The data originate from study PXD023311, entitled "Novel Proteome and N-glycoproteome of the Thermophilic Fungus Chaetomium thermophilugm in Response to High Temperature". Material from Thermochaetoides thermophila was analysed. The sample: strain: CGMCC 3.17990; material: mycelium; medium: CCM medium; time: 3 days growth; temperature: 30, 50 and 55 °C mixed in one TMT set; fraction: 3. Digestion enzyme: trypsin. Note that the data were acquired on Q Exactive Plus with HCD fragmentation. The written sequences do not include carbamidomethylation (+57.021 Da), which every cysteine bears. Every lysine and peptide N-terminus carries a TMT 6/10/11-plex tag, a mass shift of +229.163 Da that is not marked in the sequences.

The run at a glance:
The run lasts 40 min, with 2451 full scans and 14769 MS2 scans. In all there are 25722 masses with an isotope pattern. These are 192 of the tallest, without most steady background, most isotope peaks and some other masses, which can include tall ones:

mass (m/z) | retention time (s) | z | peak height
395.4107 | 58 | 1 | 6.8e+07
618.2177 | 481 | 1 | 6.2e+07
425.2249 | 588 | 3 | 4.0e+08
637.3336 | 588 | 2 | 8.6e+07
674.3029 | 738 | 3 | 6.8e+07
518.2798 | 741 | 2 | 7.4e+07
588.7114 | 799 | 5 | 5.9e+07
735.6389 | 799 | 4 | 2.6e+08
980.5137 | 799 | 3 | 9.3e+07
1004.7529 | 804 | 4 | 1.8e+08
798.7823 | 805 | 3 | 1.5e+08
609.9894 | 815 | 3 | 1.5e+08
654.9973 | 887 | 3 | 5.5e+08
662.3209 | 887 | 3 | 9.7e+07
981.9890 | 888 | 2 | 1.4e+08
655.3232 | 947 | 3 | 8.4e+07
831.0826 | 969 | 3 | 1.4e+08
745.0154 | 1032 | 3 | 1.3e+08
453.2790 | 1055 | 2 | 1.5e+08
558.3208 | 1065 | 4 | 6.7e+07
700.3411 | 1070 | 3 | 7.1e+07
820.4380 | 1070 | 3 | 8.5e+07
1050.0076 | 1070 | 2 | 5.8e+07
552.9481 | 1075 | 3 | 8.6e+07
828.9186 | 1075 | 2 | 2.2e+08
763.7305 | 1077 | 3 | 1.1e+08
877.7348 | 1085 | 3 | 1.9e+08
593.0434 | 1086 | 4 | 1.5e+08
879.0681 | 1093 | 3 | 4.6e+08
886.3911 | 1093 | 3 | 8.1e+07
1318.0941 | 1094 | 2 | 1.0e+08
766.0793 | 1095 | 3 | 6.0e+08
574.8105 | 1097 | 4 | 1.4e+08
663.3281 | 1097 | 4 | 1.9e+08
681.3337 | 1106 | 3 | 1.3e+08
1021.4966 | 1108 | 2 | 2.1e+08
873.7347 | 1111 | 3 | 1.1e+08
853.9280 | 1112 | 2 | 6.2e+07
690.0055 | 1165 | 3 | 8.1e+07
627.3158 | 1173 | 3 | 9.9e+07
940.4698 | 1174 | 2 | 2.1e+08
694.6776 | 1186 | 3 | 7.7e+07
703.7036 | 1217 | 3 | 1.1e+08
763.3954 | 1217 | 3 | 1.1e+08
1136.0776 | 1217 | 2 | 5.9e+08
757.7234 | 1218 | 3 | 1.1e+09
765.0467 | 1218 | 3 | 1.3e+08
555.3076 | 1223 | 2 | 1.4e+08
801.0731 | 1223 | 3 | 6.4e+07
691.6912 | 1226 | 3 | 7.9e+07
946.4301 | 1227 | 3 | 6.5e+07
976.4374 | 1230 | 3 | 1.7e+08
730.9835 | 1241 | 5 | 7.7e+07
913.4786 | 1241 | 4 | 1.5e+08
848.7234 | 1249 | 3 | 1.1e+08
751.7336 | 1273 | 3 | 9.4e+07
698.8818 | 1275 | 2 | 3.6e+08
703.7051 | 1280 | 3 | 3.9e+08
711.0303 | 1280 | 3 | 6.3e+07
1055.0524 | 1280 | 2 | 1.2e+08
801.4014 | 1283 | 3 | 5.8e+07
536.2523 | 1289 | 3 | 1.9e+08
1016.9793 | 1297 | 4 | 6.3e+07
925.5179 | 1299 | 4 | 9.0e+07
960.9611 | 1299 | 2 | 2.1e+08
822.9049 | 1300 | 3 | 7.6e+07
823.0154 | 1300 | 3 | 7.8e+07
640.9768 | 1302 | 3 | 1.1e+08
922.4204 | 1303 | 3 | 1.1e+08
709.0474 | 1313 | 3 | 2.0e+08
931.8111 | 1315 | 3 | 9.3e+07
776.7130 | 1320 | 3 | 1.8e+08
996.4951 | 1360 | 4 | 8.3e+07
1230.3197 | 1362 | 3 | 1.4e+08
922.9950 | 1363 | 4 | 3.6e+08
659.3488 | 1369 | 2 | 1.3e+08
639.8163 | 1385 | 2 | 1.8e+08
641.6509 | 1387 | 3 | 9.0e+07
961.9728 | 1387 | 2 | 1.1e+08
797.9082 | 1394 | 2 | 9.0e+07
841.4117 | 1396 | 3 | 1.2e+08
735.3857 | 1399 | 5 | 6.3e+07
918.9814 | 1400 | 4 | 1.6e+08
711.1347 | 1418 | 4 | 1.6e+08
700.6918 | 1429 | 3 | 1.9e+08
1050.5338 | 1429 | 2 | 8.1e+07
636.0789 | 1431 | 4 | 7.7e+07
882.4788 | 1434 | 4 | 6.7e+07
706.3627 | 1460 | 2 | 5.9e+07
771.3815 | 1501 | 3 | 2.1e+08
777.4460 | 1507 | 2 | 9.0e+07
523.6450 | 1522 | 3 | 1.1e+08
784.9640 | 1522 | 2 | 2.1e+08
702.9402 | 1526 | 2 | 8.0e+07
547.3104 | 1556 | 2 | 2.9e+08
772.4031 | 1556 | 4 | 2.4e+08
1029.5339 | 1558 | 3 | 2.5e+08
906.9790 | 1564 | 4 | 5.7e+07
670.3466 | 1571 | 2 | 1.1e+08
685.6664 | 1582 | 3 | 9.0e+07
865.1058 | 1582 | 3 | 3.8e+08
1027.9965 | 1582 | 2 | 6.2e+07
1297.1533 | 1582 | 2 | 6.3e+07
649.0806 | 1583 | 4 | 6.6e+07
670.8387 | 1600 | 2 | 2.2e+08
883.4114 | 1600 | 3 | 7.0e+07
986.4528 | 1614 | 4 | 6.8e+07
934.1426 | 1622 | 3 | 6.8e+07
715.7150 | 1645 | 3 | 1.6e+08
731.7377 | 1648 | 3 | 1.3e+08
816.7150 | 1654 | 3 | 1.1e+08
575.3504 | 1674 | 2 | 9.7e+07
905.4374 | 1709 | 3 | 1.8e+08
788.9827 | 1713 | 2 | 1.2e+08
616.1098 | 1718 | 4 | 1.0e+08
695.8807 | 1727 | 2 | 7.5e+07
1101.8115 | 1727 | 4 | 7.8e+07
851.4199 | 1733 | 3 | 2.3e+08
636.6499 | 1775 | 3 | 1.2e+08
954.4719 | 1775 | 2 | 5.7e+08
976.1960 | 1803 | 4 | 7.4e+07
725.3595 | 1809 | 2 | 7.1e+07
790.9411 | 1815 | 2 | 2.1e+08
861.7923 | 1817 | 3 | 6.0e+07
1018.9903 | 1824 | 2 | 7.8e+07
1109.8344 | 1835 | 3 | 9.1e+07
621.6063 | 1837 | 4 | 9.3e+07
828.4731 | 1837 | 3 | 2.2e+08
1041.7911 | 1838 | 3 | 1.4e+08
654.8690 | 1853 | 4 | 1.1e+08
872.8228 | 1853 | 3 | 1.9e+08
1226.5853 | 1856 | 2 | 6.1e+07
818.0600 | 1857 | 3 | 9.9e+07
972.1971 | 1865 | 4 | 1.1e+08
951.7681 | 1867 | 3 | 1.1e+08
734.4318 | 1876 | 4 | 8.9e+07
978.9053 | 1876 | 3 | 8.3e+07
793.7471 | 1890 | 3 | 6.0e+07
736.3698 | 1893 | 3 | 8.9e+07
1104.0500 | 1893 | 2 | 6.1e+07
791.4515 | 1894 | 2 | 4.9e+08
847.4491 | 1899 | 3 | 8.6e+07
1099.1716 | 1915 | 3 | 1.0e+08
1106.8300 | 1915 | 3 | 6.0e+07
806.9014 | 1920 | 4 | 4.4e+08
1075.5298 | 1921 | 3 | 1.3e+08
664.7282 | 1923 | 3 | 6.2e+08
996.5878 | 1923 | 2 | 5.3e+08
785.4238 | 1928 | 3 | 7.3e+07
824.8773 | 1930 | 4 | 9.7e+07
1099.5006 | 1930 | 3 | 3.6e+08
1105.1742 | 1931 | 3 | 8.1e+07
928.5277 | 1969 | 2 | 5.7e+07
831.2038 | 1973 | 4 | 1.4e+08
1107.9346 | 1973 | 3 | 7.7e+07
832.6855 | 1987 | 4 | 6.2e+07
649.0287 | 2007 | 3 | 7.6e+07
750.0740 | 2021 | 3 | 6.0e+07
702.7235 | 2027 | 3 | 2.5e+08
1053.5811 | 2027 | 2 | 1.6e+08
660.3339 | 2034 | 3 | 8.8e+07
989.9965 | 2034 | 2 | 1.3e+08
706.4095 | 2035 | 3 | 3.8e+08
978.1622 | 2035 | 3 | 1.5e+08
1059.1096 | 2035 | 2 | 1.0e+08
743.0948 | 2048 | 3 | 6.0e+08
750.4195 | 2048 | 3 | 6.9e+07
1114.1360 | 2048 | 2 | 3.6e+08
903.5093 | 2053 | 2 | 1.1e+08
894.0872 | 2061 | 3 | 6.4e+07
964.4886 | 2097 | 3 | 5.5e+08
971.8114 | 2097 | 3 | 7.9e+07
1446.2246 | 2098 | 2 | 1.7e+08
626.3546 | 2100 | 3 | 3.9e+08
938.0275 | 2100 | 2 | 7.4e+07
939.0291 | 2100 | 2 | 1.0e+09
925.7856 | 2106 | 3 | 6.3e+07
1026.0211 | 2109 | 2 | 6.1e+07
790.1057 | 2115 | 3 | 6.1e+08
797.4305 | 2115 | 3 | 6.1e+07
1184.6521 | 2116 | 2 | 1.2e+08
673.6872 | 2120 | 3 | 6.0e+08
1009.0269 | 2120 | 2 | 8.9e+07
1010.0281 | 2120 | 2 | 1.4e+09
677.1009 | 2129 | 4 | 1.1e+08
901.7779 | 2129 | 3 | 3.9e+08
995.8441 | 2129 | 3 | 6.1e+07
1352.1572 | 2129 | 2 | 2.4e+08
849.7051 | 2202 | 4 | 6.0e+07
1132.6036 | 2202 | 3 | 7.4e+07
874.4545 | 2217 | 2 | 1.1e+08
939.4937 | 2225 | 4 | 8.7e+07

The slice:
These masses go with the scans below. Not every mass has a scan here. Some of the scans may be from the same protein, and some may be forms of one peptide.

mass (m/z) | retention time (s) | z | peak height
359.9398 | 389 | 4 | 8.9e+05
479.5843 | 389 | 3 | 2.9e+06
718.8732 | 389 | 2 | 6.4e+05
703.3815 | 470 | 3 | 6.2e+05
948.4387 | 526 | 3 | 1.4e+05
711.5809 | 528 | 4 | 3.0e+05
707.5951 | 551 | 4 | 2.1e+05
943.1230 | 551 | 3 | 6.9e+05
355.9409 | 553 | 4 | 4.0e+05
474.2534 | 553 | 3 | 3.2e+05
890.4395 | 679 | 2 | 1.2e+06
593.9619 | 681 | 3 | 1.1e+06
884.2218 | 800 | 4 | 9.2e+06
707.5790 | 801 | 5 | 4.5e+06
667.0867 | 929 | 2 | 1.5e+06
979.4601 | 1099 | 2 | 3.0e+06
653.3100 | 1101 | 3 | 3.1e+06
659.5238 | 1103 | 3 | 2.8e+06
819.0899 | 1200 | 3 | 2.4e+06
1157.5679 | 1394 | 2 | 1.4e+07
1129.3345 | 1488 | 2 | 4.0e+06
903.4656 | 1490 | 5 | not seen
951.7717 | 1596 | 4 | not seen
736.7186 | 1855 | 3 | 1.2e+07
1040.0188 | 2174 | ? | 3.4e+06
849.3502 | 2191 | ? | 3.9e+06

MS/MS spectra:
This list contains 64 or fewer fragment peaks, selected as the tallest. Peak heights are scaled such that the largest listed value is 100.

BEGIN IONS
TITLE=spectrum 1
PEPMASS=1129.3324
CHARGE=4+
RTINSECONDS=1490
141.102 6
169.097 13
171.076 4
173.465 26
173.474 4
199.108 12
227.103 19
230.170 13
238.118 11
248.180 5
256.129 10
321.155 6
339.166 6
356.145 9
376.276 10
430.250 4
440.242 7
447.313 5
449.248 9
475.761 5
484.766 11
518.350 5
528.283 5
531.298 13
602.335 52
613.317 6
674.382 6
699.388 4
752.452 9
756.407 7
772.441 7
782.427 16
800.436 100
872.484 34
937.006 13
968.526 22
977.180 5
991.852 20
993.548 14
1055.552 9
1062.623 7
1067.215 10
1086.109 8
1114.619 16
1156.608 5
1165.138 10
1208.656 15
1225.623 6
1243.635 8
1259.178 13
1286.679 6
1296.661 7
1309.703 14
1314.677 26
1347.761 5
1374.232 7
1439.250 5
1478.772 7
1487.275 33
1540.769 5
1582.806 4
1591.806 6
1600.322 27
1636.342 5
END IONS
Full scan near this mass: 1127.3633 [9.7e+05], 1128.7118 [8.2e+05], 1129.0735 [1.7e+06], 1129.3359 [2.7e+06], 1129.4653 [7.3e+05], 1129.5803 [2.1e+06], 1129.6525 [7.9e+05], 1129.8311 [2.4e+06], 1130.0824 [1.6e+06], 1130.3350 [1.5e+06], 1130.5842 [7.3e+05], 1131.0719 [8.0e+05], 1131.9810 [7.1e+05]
Sequences that fit: {"ERSPTPPPPNAKTYLFEFEVEDTGPGIPESMHEK": 0.30, "AGAEQ[Deamidated]LPDLDVADIFEKVM[Oxidation]SQSQEAPAAASAAAQQQPVR picked at isotope +1": 0.10, "anything else": 0.60}
Peak labels for the leading candidate:
| m/z | ion |
|---|---|
| 376.28 | y1 |
| 440.24 | b6-18(2+) |
| 449.25 | b6(2+) |
| 602.34 | b3 |
| 699.39 | b4 |
| 772.44 | a5 |
| 782.43 | b5-18 |
| 800.44 | b5 |

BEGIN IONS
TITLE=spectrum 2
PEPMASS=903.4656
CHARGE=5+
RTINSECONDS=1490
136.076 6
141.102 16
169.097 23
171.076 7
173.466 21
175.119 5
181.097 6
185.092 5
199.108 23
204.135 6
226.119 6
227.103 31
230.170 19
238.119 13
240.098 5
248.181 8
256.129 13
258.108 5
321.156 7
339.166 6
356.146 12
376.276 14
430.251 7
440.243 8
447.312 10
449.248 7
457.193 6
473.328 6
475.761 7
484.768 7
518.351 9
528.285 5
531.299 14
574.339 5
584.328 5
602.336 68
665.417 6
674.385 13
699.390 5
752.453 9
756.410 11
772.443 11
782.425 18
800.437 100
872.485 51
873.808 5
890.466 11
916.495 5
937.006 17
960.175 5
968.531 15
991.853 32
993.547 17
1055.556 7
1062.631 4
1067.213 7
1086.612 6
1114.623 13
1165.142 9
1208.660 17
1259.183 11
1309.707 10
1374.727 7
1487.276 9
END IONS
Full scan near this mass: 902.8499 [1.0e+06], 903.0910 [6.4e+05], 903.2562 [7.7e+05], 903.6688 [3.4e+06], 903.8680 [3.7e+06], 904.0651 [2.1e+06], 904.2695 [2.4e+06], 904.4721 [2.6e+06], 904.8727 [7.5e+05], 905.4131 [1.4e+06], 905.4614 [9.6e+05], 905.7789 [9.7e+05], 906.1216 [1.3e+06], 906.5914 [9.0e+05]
Sequences that fit: {"AGAEQ[Deamidated]LPDLDVADIFEKVM[Oxidation]SQSQEAPAAASAAAQQQPVR": 0.35, "LCGVPIEEM[Oxidation]GIMHLEGWGAGDGHLLRPDELIPLEAMRR": 0.20, "anything else": 0.45}
Peak labels for the leading candidate:
| m/z | ion |
|---|---|
| 175.12 | y1 |
| 230.17 | whole tag |
| 449.25 | y8(2+) |
| 484.77 | y9(2+) |
| 528.29 | y10(2+) |
| 772.44 | a6 |
| 782.43 | b6-18 |
| 800.44 | b6 |
| 968.53 | y9 |
| 1055.56 | y10 |

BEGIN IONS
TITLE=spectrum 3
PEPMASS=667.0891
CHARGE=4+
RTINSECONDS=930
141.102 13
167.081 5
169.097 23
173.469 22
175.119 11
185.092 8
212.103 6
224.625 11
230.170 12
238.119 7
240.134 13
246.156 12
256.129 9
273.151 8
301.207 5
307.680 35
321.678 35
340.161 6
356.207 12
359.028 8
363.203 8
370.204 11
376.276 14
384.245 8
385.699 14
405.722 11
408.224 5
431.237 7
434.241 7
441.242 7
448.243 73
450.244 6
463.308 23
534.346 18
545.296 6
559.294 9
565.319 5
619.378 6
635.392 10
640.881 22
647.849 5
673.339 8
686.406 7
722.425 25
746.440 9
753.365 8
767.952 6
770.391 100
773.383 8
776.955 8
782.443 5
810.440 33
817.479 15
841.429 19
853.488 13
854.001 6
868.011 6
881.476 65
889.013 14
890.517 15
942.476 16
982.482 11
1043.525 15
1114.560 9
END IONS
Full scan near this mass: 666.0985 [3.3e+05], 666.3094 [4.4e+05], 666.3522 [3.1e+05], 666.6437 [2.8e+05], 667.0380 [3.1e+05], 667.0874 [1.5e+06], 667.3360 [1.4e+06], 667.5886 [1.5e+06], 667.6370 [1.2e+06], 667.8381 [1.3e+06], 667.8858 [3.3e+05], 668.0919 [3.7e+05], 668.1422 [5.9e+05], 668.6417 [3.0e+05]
Sequences that fit: not identified

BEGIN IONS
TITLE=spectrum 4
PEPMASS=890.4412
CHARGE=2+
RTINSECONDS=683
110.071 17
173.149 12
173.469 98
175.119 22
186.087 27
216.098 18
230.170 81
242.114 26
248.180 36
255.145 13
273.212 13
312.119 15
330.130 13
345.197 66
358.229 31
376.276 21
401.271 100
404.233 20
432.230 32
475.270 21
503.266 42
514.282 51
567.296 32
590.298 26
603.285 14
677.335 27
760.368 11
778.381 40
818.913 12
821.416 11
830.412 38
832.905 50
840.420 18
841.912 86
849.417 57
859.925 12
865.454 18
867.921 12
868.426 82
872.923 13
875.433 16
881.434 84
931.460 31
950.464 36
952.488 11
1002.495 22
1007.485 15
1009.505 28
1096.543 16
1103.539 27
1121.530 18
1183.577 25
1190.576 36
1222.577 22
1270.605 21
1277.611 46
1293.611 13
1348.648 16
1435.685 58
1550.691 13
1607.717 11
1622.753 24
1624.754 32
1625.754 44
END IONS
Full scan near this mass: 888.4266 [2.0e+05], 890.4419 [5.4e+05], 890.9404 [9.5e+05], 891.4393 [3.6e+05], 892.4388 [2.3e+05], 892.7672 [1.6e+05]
Sequences that fit: {"DSASSTATGNTANTRP": 0.99}
Peak labels:
| m/z | ion |
|---|---|
| 186.09 | internal AN |
| 216.10 | internal NT |
| 230.17 | whole tag |
| 255.15 | y2-17 |
| 345.20 | b1 |
| 404.23 | a2 |
| 432.23 | b2 |
| 475.27 | a3 |
| 503.27 | b3 |
| 590.30 | b4 |
| 677.34 | b5 |
| 760.37 | b6-18 |
| 778.38 | b6 |
| 821.42 | a7 |
| 830.41 | y8 |
| 832.91 | b15(2+) |
| 849.42 | b7 |
| 881.43 | precursor-18(2+) |
| 931.46 | y9 |
| 950.46 | b8 |
| 1002.50 | y10 |
| 1007.49 | b9 |
| 1103.54 | y11 |
| 1121.53 | b10 |
| 1190.58 | y12 |
| 1222.58 | b11 |
| 1277.61 | y13 |
| 1293.61 | b12 |
| 1348.65 | y14 |
| 1435.69 | y15 |

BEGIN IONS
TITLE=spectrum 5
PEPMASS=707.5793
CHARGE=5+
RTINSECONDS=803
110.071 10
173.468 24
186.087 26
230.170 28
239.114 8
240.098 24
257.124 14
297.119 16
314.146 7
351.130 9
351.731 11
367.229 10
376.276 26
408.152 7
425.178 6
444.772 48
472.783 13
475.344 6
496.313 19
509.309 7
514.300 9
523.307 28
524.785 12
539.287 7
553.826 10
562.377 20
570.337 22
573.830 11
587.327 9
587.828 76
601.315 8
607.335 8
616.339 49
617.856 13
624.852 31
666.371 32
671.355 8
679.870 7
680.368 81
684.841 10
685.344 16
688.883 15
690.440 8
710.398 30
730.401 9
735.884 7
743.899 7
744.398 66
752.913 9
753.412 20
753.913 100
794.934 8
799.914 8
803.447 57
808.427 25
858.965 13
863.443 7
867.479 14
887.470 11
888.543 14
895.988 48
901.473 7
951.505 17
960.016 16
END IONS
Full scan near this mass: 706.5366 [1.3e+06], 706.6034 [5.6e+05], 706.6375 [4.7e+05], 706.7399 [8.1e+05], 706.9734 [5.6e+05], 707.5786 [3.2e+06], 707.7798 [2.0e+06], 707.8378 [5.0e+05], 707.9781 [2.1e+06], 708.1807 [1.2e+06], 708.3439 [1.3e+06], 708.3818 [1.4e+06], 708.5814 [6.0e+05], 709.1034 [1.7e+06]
Sequences that fit: {"KDNAGTEGQQQQGQVSGQQDEKEK": 0.98}
Peak labels:
| m/z | ion |
|---|---|
| 186.09 | internal NA |
| 230.17 | whole tag |
| 257.12 | internal QQ |
| 314.15 | internal GQQ |
| 351.73 | b2(2+) |
| 376.28 | y1 |
| 472.78 | b5(2+) |
| 496.31 | y4(2+) |
| 514.30 | b6-18(2+) |
| 523.31 | b6(2+) |
| 553.83 | y5(2+) |
| 587.83 | b7(2+) |
| 607.34 | b8-18(2+) |
| 616.34 | b8(2+) |
| 617.86 | y6(2+) |
| 680.37 | b9(2+) |
| 710.40 | y8(2+) |
| 735.88 | b10-17(2+) |
| 744.40 | b10(2+) |
| 753.91 | y9(2+) |
| 794.93 | y10-17(2+) |
| 799.91 | b11-17(2+) |
| 803.45 | y10(2+) |
| 808.43 | b11(2+) |
| 858.97 | y11-17(2+) |
| 863.44 | b12-18(2+) |
| 867.48 | y11(2+) |
| 887.47 | y12-17(2+) |
| 895.99 | y12(2+) |
| 951.51 | y13-17(2+) |
| 960.02 | y13(2+) |

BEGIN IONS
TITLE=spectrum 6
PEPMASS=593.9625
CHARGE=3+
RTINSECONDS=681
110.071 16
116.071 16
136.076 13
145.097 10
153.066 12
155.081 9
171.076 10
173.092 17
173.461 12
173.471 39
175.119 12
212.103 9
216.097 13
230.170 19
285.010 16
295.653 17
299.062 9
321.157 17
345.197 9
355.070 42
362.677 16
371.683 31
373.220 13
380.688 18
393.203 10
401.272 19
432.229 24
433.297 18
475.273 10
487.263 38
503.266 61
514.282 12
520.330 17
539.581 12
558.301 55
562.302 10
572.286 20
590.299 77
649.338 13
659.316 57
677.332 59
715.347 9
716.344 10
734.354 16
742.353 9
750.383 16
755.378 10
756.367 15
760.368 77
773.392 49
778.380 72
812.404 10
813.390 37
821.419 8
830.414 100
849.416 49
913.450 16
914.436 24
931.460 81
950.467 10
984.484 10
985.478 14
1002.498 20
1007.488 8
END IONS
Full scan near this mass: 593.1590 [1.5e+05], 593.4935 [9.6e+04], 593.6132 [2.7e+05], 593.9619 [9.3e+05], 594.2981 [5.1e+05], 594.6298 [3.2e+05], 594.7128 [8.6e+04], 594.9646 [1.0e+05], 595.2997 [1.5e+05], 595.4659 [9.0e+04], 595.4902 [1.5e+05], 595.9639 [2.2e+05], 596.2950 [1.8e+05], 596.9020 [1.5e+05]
The same neutral mass as scan 4, at another charge and at about the same time. The peaks in common include scan 4's b5, b6, b7, b8, b9, y8, y9 and y10.
Sequences that fit: {"DSASSTATGNTANTRP": 0.99}
Peak labels:
| m/z | ion |
|---|---|
| 116.07 | y1 |
| 145.10 | internal TA-28 |
| 155.08 | internal TA-18 |
| 173.09 | internal TA |
| 216.10 | internal NT |
| 230.17 | whole tag |
| 345.20 | b1 |
| 373.22 | y3 |
| 432.23 | b2 |
| 475.27 | a3 |
| 487.26 | y4 |
| 503.27 | b3 |
| 558.30 | y5 |
| 562.30 | a4 |
| 572.29 | b4-18 |
| 590.30 | b4 |
| 649.34 | a5 |
| 659.32 | b5-18 |
| 677.33 | b5 |
| 750.38 | a6 |
| 755.38 | y7-18 |
| 756.37 | y7-17 |
| 760.37 | b6-18 |
| 773.39 | y7 |
| 778.38 | b6 |
| 812.40 | y8-18 |
| 813.39 | y8-17 |
| 821.42 | a7 |
| 830.41 | y8 |
| 849.42 | b7 |
| 913.45 | y9-18 |
| 914.44 | y9-17 |
| 931.46 | y9 |
| 950.47 | b8 |
| 984.48 | y10-18 |
| 985.48 | y10-17 |
| 1002.50 | y10 |
| 1007.49 | b9 |

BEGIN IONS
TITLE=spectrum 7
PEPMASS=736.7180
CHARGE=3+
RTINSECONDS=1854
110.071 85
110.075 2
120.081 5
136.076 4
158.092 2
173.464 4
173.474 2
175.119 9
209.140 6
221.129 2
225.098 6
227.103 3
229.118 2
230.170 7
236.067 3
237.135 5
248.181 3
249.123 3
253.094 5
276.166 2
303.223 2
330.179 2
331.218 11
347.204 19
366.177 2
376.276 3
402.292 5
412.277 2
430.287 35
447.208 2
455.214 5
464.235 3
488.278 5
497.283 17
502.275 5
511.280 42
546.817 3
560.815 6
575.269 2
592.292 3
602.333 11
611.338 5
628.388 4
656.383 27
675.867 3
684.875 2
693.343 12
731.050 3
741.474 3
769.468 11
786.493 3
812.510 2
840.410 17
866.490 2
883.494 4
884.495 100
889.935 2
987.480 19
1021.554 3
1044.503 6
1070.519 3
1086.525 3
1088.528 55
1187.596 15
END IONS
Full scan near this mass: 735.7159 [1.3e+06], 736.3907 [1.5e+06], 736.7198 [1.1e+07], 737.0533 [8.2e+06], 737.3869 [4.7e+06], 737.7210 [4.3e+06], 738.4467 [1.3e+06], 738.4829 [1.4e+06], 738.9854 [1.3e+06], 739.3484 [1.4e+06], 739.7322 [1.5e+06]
Sequences that fit: {"TVPELDHVTFFTQN[Deamidated]ATR picked at isotope +2": 0.85, "anything else": 0.15}
Peak labels:
| m/z | ion |
|---|---|
| 110.07 | imm H |
| 120.08 | imm F |
| 158.09 | y1-17 |
| 175.12 | y1 |
| 209.14 | internal HV-28 |
| 221.13 | internal TF-28 |
| 225.10 | internal DH-28 |
| 227.10 | internal PE |
| 229.12 | internal LD |
| 230.17 | whole tag |
| 237.14 | internal HV |
| 249.12 | internal TF |
| 253.09 | internal DH |
| 276.17 | y2 |
| 303.22 | a1 |
| 330.18 | y3-17 |
| 331.22 | b1 |
| 347.20 | y3 |
| 366.18 | internal LDH |
| 402.29 | a2 |
| 412.28 | b2-18 |
| 430.29 | b2 |
| 455.21 | internal PELD |
| 502.28 | b7-18(2+) |
| 511.28 | b7(2+) |
| 560.82 | b8(2+) |
| 602.33 | b9-18(2+) |
| 611.34 | b9(2+) |
| 628.39 | a4 |
| 656.38 | b4 |
| 675.87 | b10-18(2+) |
| 684.88 | b10(2+) |
| 741.47 | a5 |
| 769.47 | b5 |
| 840.41 | y14(2+) |
| 866.49 | b6-18 |
| 884.50 | b6 |
| 1021.55 | b7 |
| 1086.53 | y9 |

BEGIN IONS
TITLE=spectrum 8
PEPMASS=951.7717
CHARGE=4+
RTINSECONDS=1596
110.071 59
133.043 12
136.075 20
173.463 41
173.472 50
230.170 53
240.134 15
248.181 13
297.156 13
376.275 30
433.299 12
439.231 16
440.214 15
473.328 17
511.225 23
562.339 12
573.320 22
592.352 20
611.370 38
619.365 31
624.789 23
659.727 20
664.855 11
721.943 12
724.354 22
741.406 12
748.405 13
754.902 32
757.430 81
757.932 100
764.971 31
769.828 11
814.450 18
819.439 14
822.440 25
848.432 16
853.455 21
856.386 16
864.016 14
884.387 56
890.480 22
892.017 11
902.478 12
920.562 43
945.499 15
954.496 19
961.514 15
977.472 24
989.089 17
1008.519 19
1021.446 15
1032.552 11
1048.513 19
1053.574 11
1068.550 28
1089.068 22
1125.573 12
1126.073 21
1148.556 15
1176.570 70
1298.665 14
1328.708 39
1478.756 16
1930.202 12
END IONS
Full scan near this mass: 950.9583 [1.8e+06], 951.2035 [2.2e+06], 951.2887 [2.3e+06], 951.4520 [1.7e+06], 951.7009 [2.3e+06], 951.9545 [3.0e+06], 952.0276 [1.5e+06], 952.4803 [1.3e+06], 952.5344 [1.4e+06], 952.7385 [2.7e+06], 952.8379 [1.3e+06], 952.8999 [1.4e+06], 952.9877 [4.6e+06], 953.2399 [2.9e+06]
Sequences that fit: {"GTNAPPPKPPLPTLHLATPM[Oxidation]GSTVTPQEQPVR": 0.90}
Peak labels:
| m/z | ion |
|---|---|
| 110.07 | imm H |
| 230.17 | whole tag |
| 573.32 | b4 |
| 611.37 | b8(2+) |
| 659.73 | b15(3+) |
| 764.97 | b11(2+) |
| 853.46 | y7 |
| 864.02 | b13(2+) |
| 920.56 | b14(2+) |
| 954.50 | y8 |
| 989.09 | b15(2+) |
| 1053.57 | y9 |
| 1298.67 | y12 |
| 1478.76 | y14-64 |

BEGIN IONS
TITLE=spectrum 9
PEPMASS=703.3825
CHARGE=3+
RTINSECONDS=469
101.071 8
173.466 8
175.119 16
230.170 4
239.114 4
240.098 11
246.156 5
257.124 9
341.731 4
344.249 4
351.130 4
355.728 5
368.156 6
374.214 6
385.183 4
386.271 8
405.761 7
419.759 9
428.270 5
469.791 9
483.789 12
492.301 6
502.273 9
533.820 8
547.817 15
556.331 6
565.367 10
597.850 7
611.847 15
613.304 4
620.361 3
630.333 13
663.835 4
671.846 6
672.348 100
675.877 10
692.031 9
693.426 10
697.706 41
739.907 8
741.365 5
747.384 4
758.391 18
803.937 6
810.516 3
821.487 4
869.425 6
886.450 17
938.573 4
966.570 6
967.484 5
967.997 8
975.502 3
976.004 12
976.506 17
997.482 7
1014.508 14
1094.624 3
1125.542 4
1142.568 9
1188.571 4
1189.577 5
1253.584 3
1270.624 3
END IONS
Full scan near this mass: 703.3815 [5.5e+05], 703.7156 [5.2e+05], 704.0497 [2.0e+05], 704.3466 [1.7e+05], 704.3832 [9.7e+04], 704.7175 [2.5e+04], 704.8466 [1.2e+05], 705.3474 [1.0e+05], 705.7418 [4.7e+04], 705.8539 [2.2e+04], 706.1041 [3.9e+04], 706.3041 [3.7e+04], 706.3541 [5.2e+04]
Sequences that fit: {"RPVQQQQQQQQQQAR": 0.99}
Peak labels:
| m/z | ion |
|---|---|
| 101.07 | imm Q |
| 175.12 | y1 |
| 230.17 | whole tag |
| 246.16 | y2 |
| 257.12 | internal QQ |
| 355.73 | b4(2+) |
| 374.21 | y3 |
| 385.18 | internal QQQ |
| 386.27 | b1 |
| 419.76 | b5(2+) |
| 483.79 | b6(2+) |
| 502.27 | y4 |
| 547.82 | b7(2+) |
| 565.37 | b3-17 |
| 611.85 | b8(2+) |
| 613.30 | y5-17 |
| 630.33 | y5 |
| 675.88 | b9(2+) |
| 693.43 | b4-17 |
| 697.71 | precursor-17(3+) |
| 739.91 | b10(2+) |
| 741.37 | y6-17 |
| 758.39 | y6 |
| 803.94 | b11(2+) |
| 821.49 | b5-17 |
| 869.43 | y7-17 |
| 886.45 | y7 |
| 938.57 | a6 |
| 966.57 | b6 |
| 997.48 | y8-17 |
| 1014.51 | y8 |
| 1094.62 | b7 |
| 1125.54 | y9-17 |
| 1142.57 | y9 |
| 1270.62 | y10 |

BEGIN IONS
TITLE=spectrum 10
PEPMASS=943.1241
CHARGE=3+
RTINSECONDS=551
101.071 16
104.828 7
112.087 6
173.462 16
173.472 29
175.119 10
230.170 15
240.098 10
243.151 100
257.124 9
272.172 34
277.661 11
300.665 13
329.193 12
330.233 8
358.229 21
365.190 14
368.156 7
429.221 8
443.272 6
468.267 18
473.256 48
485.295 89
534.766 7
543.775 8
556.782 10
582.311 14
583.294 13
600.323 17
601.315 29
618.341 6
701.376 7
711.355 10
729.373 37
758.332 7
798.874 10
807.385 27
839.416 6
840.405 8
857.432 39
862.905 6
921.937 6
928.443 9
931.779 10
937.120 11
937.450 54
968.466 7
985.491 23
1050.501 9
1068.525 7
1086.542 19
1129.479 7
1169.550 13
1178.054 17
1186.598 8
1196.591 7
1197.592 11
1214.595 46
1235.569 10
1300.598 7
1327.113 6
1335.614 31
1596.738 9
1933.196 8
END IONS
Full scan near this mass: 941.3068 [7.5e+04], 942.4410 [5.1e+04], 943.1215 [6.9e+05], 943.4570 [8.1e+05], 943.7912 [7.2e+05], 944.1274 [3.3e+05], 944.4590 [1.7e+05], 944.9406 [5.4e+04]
Sequences that fit: {"QDQQQQTQPTSSEQQQQN[Deamidated]GRPR": 0.99}
Peak labels:
| m/z | ion |
|---|---|
| 101.07 | imm Q |
| 112.09 | imm R-17 |
| 175.12 | y1 |
| 230.17 | whole tag |
| 243.15 | y4(2+) |
| 257.12 | internal QQ |
| 272.17 | y2 |
| 300.67 | y5(2+) |
| 330.23 | a1 |
| 358.23 | b1 |
| 468.27 | y4-17 |
| 473.26 | b2 |
| 485.30 | y4 |
| 556.78 | y9(2+) |
| 600.32 | y5 |
| 601.32 | b3 |
| 701.38 | a4 |
| 729.37 | b4 |
| 798.87 | y14-17(2+) |
| 807.39 | y14(2+) |
| 839.42 | b5-18 |
| 840.41 | b5-17 |
| 857.43 | b5 |
| 862.91 | y15-17(2+) |
| 921.94 | y16(2+) |
| 937.12 | precursor-18(3+) |
| 937.45 | precursor-17(3+) |
| 968.47 | b6-17 |
| 985.49 | b6 |
| 1068.53 | b7-18 |
| 1086.54 | b7 |
| 1169.55 | y20-17(2+) |
| 1178.05 | y20(2+) |
| 1186.60 | a8 |
| 1196.59 | b8-18 |
| 1214.60 | b8 |
| 1235.57 | y21(2+) |
| 1327.11 | b21(2+) |
| 1596.74 | y14-17 |

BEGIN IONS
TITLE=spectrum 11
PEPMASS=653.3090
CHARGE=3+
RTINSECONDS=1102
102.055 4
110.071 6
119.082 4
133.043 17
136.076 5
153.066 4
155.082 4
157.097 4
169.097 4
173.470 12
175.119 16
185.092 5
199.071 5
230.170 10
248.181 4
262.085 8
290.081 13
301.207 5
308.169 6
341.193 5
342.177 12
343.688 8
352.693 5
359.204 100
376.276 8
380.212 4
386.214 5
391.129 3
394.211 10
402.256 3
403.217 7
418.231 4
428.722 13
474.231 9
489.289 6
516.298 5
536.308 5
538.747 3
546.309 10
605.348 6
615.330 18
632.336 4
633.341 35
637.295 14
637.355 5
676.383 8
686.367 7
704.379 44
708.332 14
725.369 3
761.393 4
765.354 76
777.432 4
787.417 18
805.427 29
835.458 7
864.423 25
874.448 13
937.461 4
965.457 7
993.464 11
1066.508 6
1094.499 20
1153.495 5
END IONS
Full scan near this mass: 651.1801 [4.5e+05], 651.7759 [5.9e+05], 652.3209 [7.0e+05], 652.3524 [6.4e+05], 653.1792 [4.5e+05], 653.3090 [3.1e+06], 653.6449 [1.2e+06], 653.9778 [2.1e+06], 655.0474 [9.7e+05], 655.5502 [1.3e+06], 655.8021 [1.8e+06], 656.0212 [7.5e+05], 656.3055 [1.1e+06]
Sequences that fit: {"ATSGSATCEVGAYDPSR": 0.99}
Peak labels:
| m/z | ion |
|---|---|
| 102.06 | imm E |
| 133.04 | imm C(cam) |
| 136.08 | imm Y |
| 157.10 | internal VG |
| 175.12 | y1 |
| 185.09 | internal PS |
| 230.17 | whole tag |
| 262.09 | internal TC |
| 290.08 | internal CE |
| 301.21 | b1 |
| 341.19 | y3-18 |
| 342.18 | y3-17 |
| 359.20 | y3 |
| 391.13 | internal TCE |
| 402.26 | b2 |
| 474.23 | y4 |
| 489.29 | b3 |
| 546.31 | b4 |
| 605.35 | a5 |
| 615.33 | b5-18 |
| 633.34 | b5 |
| 637.30 | y5 |
| 676.38 | a6 |
| 686.37 | b6-18 |
| 704.38 | b6 |
| 708.33 | y6 |
| 765.35 | y7 |
| 777.43 | a7 |
| 787.42 | b7-18 |
| 805.43 | b7 |
| 864.42 | y8 |
| 937.46 | a8 |
| 965.46 | b8 |
| 993.46 | y9 |
| 1066.51 | a9 |
| 1094.50 | b9 |
| 1153.50 | y10 |

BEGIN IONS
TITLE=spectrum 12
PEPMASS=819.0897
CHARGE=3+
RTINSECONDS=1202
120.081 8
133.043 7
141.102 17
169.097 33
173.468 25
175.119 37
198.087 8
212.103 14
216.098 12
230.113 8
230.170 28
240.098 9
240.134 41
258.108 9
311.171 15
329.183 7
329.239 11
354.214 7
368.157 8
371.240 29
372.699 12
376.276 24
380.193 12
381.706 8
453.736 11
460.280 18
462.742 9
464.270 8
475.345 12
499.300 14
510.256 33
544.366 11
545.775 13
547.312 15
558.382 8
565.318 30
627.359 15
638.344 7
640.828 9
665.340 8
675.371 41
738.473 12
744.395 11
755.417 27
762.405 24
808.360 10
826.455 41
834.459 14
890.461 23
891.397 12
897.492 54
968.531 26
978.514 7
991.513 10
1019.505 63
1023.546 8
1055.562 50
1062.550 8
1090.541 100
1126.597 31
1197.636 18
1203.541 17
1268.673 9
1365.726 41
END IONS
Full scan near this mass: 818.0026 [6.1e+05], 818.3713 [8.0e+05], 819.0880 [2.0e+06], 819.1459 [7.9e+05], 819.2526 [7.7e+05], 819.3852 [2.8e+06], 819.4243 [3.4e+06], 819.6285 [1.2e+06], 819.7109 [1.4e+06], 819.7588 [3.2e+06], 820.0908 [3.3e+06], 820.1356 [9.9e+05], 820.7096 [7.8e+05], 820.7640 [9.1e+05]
Sequences that fit: {"VMSQSQEAPAAASAAAQQQPVR": 0.99}
Peak labels:
| m/z | ion |
|---|---|
| 141.10 | internal AP-28 |
| 169.10 | internal AP |
| 175.12 | y1 |
| 198.09 | internal SQ-18 |
| 212.10 | internal AAS-18 |
| 216.10 | internal SQ |
| 230.11 | internal AAS |
| 230.17 | whole tag |
| 240.10 | internal QE-18 |
| 240.13 | internal APA |
| 258.11 | internal QE |
| 311.17 | internal APAA |
| 329.24 | b1 |
| 354.21 | y3-17 |
| 371.24 | y3 |
| 460.28 | b2 |
| 499.30 | y4 |
| 547.31 | b3 |
| 627.36 | y5 |
| 675.37 | b4 |
| 744.40 | b5-18 |
| 755.42 | y6 |
| 762.41 | b5 |
| 826.46 | y7 |
| 890.46 | b6 |
| 897.49 | y8 |
| 968.53 | y9 |
| 991.51 | a7 |
| 1019.51 | b7 |
| 1055.56 | y10 |
| 1062.55 | a8 |
| 1090.54 | b8 |
| 1126.60 | y11 |
| 1197.64 | y12 |
| 1268.67 | y13 |
| 1365.73 | y14 |

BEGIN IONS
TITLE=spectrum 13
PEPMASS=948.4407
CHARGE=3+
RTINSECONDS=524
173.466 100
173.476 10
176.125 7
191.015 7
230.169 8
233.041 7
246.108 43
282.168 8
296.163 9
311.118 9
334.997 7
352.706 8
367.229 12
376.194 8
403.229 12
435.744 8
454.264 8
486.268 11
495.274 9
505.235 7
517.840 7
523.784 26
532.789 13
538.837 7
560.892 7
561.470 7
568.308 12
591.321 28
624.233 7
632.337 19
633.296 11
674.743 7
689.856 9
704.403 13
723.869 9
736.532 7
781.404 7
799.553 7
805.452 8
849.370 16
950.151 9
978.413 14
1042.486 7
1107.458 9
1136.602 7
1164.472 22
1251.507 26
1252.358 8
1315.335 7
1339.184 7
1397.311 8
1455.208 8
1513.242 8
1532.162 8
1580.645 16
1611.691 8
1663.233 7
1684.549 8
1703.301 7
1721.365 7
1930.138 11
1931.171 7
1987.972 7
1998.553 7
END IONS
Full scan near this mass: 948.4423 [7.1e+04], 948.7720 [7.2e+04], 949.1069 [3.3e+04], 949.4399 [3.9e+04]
Sequences that fit: {"HSHITTTGAQGGSQSGEESEQENSR": 0.99}
Peak labels:
| m/z | ion |
|---|---|
| 230.17 | whole tag |
| 296.16 | b3(2+) |
| 352.71 | b4(2+) |
| 367.23 | b1 |
| 376.19 | y3 |
| 403.23 | b5(2+) |
| 454.26 | b2 |
| 495.27 | b7-18(2+) |
| 505.24 | y4 |
| 523.78 | b8-18(2+) |
| 532.79 | b8(2+) |
| 568.31 | b9(2+) |
| 591.32 | b3 |
| 632.34 | b10(2+) |
| 633.30 | y5 |
| 704.40 | b4 |
| 723.87 | b13-18(2+) |
| 805.45 | b5 |
| 849.37 | y7 |
| 978.41 | y8 |
| 1107.46 | y9 |
| 1164.47 | y10 |
| 1251.51 | y11 |
| 1580.65 | y15 |

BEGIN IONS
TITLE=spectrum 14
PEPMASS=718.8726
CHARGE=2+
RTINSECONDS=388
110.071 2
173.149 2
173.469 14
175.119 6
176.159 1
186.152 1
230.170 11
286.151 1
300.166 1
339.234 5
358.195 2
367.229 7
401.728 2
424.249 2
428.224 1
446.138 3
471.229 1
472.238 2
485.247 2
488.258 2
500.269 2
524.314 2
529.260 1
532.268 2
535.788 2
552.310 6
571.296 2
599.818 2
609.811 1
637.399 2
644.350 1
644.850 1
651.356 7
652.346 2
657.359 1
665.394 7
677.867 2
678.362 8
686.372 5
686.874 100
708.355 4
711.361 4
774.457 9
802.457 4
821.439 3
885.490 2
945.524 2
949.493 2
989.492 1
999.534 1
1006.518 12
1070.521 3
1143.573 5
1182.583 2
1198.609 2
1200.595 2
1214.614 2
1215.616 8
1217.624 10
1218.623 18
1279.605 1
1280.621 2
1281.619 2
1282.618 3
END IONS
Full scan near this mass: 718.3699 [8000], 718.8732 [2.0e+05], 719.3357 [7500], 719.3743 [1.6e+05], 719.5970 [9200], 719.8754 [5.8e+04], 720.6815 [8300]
Sequences that fit: {"HGQLHM[Oxidation]NAQR": 0.99}
Peak labels:
| m/z | ion |
|---|---|
| 110.07 | imm H |
| 175.12 | y1 |
| 230.17 | whole tag |
| 286.15 | y2-17 |
| 339.23 | a1 |
| 367.23 | b1 |
| 401.73 | b5(2+) |
| 424.25 | b2 |
| 471.23 | y4-17 |
| 488.26 | y4 |
| 524.31 | a3 |
| 532.27 | b7(2+) |
| 552.31 | b3 |
| 571.30 | y5-64 |
| 637.40 | a4 |
| 665.39 | b4 |
| 686.87 | precursor-64(2+) |
| 708.36 | y6-64 |
| 774.46 | a5 |
| 802.46 | b5 |
| 821.44 | y7-64 |
| 885.49 | b6-64 |
| 949.49 | b6 |
| 999.53 | b7-64 |
| 1006.52 | y9-64 |
| 1070.52 | y9 |

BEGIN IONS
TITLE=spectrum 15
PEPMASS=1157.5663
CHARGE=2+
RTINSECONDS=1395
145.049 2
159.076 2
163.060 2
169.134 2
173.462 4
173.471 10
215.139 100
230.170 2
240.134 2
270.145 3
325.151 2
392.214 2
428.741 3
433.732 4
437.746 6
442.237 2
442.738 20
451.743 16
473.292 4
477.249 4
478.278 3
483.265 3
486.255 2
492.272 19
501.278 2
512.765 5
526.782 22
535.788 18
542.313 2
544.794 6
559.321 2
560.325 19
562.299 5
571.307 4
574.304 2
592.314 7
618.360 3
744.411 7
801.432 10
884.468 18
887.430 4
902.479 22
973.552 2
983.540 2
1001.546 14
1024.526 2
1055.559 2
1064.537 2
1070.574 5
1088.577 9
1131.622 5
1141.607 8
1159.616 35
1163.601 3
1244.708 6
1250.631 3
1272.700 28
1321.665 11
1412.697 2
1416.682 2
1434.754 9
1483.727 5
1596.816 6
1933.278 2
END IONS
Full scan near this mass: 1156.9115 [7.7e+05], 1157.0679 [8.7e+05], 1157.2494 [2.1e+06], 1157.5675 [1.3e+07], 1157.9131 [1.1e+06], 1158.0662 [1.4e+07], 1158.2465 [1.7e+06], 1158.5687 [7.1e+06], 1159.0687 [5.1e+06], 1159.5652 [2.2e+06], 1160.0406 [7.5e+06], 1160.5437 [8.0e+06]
Sequences that fit: no peptide assigned

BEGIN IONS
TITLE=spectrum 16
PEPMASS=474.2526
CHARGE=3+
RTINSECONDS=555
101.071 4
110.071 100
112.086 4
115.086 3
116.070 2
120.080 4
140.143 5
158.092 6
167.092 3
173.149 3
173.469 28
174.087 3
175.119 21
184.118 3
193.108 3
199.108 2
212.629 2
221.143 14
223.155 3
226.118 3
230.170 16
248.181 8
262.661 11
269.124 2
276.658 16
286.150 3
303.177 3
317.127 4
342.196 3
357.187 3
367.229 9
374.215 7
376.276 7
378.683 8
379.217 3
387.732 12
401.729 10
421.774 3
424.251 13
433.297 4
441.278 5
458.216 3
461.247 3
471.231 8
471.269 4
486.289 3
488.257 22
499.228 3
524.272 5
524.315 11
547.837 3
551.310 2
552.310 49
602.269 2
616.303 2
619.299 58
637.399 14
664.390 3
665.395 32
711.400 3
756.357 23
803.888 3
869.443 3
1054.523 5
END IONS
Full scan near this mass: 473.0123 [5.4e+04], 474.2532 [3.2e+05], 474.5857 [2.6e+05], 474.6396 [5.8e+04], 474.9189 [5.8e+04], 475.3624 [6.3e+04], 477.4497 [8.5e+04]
Compared with scan 14, this peptide measures about 15.99 Da lighter. Shared peaks include that scan's b1, b2, b3, b4, b5(2+), y1 and y4. Moved by the same mass, divided by the ion's charge: scan 14's b7(2+) to 524.27, y9 to 1054.52.
Sequences that fit: {"HGQLHMNAQR": 0.99}
Peak labels:
| m/z | ion |
|---|---|
| 101.07 | imm Q |
| 110.07 | imm H |
| 112.09 | imm R-17 |
| 158.09 | y1-17 |
| 175.12 | y1 |
| 184.12 | b1(2+) |
| 212.63 | b2(2+) |
| 230.17 | whole tag |
| 276.66 | b3(2+) |
| 286.15 | y2-17 |
| 303.18 | y2 |
| 317.13 | internal MNA |
| 357.19 | y3-17 |
| 367.23 | b1 |
| 374.22 | y3 |
| 378.68 | y6(2+) |
| 401.73 | b5(2+) |
| 424.25 | b2 |
| 471.23 | y4-17 |
| 488.26 | y4 |
| 524.27 | b7(2+) |
| 524.32 | a3 |
| 552.31 | b3 |
| 602.27 | y5-17 |
| 619.30 | y5 |
| 637.40 | a4 |
| 665.40 | b4 |
| 756.36 | y6 |
| 869.44 | y7 |
| 1054.52 | y9 |

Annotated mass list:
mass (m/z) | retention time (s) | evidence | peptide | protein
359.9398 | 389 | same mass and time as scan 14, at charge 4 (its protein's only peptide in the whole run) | HGQLHM[Oxidation]NAQR | UTP--glucose-1-phosphate uridylyltransferase (G0SBJ0) (rests on one peptide)
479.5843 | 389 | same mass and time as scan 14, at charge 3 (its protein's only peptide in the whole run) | HGQLHM[Oxidation]NAQR | UTP--glucose-1-phosphate uridylyltransferase (G0SBJ0) (rests on one peptide)
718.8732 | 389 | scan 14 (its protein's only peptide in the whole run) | HGQLHM[Oxidation]NAQR | UTP--glucose-1-phosphate uridylyltransferase (G0SBJ0) (rests on one peptide)
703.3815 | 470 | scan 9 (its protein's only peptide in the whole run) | RPVQQQQQQQQQQAR | BHLH domain-containing protein (G0S0G6) (rests on one peptide)
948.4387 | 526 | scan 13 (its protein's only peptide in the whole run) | HSHITTTGAQGGSQSGEESEQENSR | Nuclear rim protein 1 (G0S3R9) (rests on one peptide)
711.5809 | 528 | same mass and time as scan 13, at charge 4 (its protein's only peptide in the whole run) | HSHITTTGAQGGSQSGEESEQENSR | Nuclear rim protein 1 (G0S3R9) (rests on one peptide)
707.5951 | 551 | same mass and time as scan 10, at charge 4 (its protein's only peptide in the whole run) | QDQQQQTQPTSSEQQQQN[Deamidated]GRPR | Putative calcineurin-binding protein (G0S253) (rests on one peptide)
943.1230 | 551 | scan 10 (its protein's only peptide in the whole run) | QDQQQQTQPTSSEQQQQN[Deamidated]GRPR | Putative calcineurin-binding protein (G0S253) (rests on one peptide)
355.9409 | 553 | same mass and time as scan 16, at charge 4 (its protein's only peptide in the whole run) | HGQLHMNAQR | UTP--glucose-1-phosphate uridylyltransferase (G0SBJ0) (rests on one peptide)
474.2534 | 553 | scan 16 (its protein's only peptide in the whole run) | HGQLHMNAQR | UTP--glucose-1-phosphate uridylyltransferase (G0SBJ0) (rests on one peptide)
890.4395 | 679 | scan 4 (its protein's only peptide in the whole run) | DSASSTATGNTANTRP | GRIP domain-containing protein (G0S1H1) (rests on one peptide)
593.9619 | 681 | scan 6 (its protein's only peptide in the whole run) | DSASSTATGNTANTRP | GRIP domain-containing protein (G0S1H1) (rests on one peptide)
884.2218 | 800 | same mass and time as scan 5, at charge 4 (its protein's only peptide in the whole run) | KDNAGTEGQQQQGQVSGQQDEKEK | mRNA 3'-end-processing protein (G0SD77) (rests on one peptide)
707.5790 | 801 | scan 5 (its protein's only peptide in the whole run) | KDNAGTEGQQQQGQVSGQQDEKEK | mRNA 3'-end-processing protein (G0SD77) (rests on one peptide)
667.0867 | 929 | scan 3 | unknown | -
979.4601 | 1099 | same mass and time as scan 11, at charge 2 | ATSGSATCEVGAYDPSR | Peptidase A1 domain-containing protein (G0S3I8)
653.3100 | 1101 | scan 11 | ATSGSATCEVGAYDPSR | Peptidase A1 domain-containing protein (G0S3I8)
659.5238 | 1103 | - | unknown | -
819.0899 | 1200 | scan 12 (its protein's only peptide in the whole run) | VMSQSQEAPAAASAAAQQQPVR | Uncharacterized protein (G0S8E2) (rests on one peptide)
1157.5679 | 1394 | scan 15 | unknown | -
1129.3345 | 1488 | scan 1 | ERSPTPPPPNAKTYLFEFEVEDTGPGIPESMHEK (only a guess) | -
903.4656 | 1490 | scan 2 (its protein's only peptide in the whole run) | AGAEQ[Deamidated]LPDLDVADIFEKVM[Oxidation]SQSQEAPAAASAAAQQQPVR (only a guess) | Uncharacterized protein (G0S8E2), if the peptide is right (rests on one peptide)
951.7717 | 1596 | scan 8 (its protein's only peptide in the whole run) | GTNAPPPKPPLPTLHLATPM[Oxidation]GSTVTPQEQPVR | Protein kinase domain-containing protein (G0SHN5) (rests on one peptide)
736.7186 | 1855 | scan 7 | TVPELDHVTFFTQN[Deamidated]ATR picked at isotope +2 | Peptidase A1 domain-containing protein (G0S3I8)
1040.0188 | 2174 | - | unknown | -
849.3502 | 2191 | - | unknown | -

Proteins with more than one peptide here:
- Scans 7 and 11: 2 peptides of Peptidase A1 domain-containing protein (CTHT_0021410, G0S3I8, Chaetomium thermophilum). These scans cover residues 73-89 and 93-109 of its 529 residues.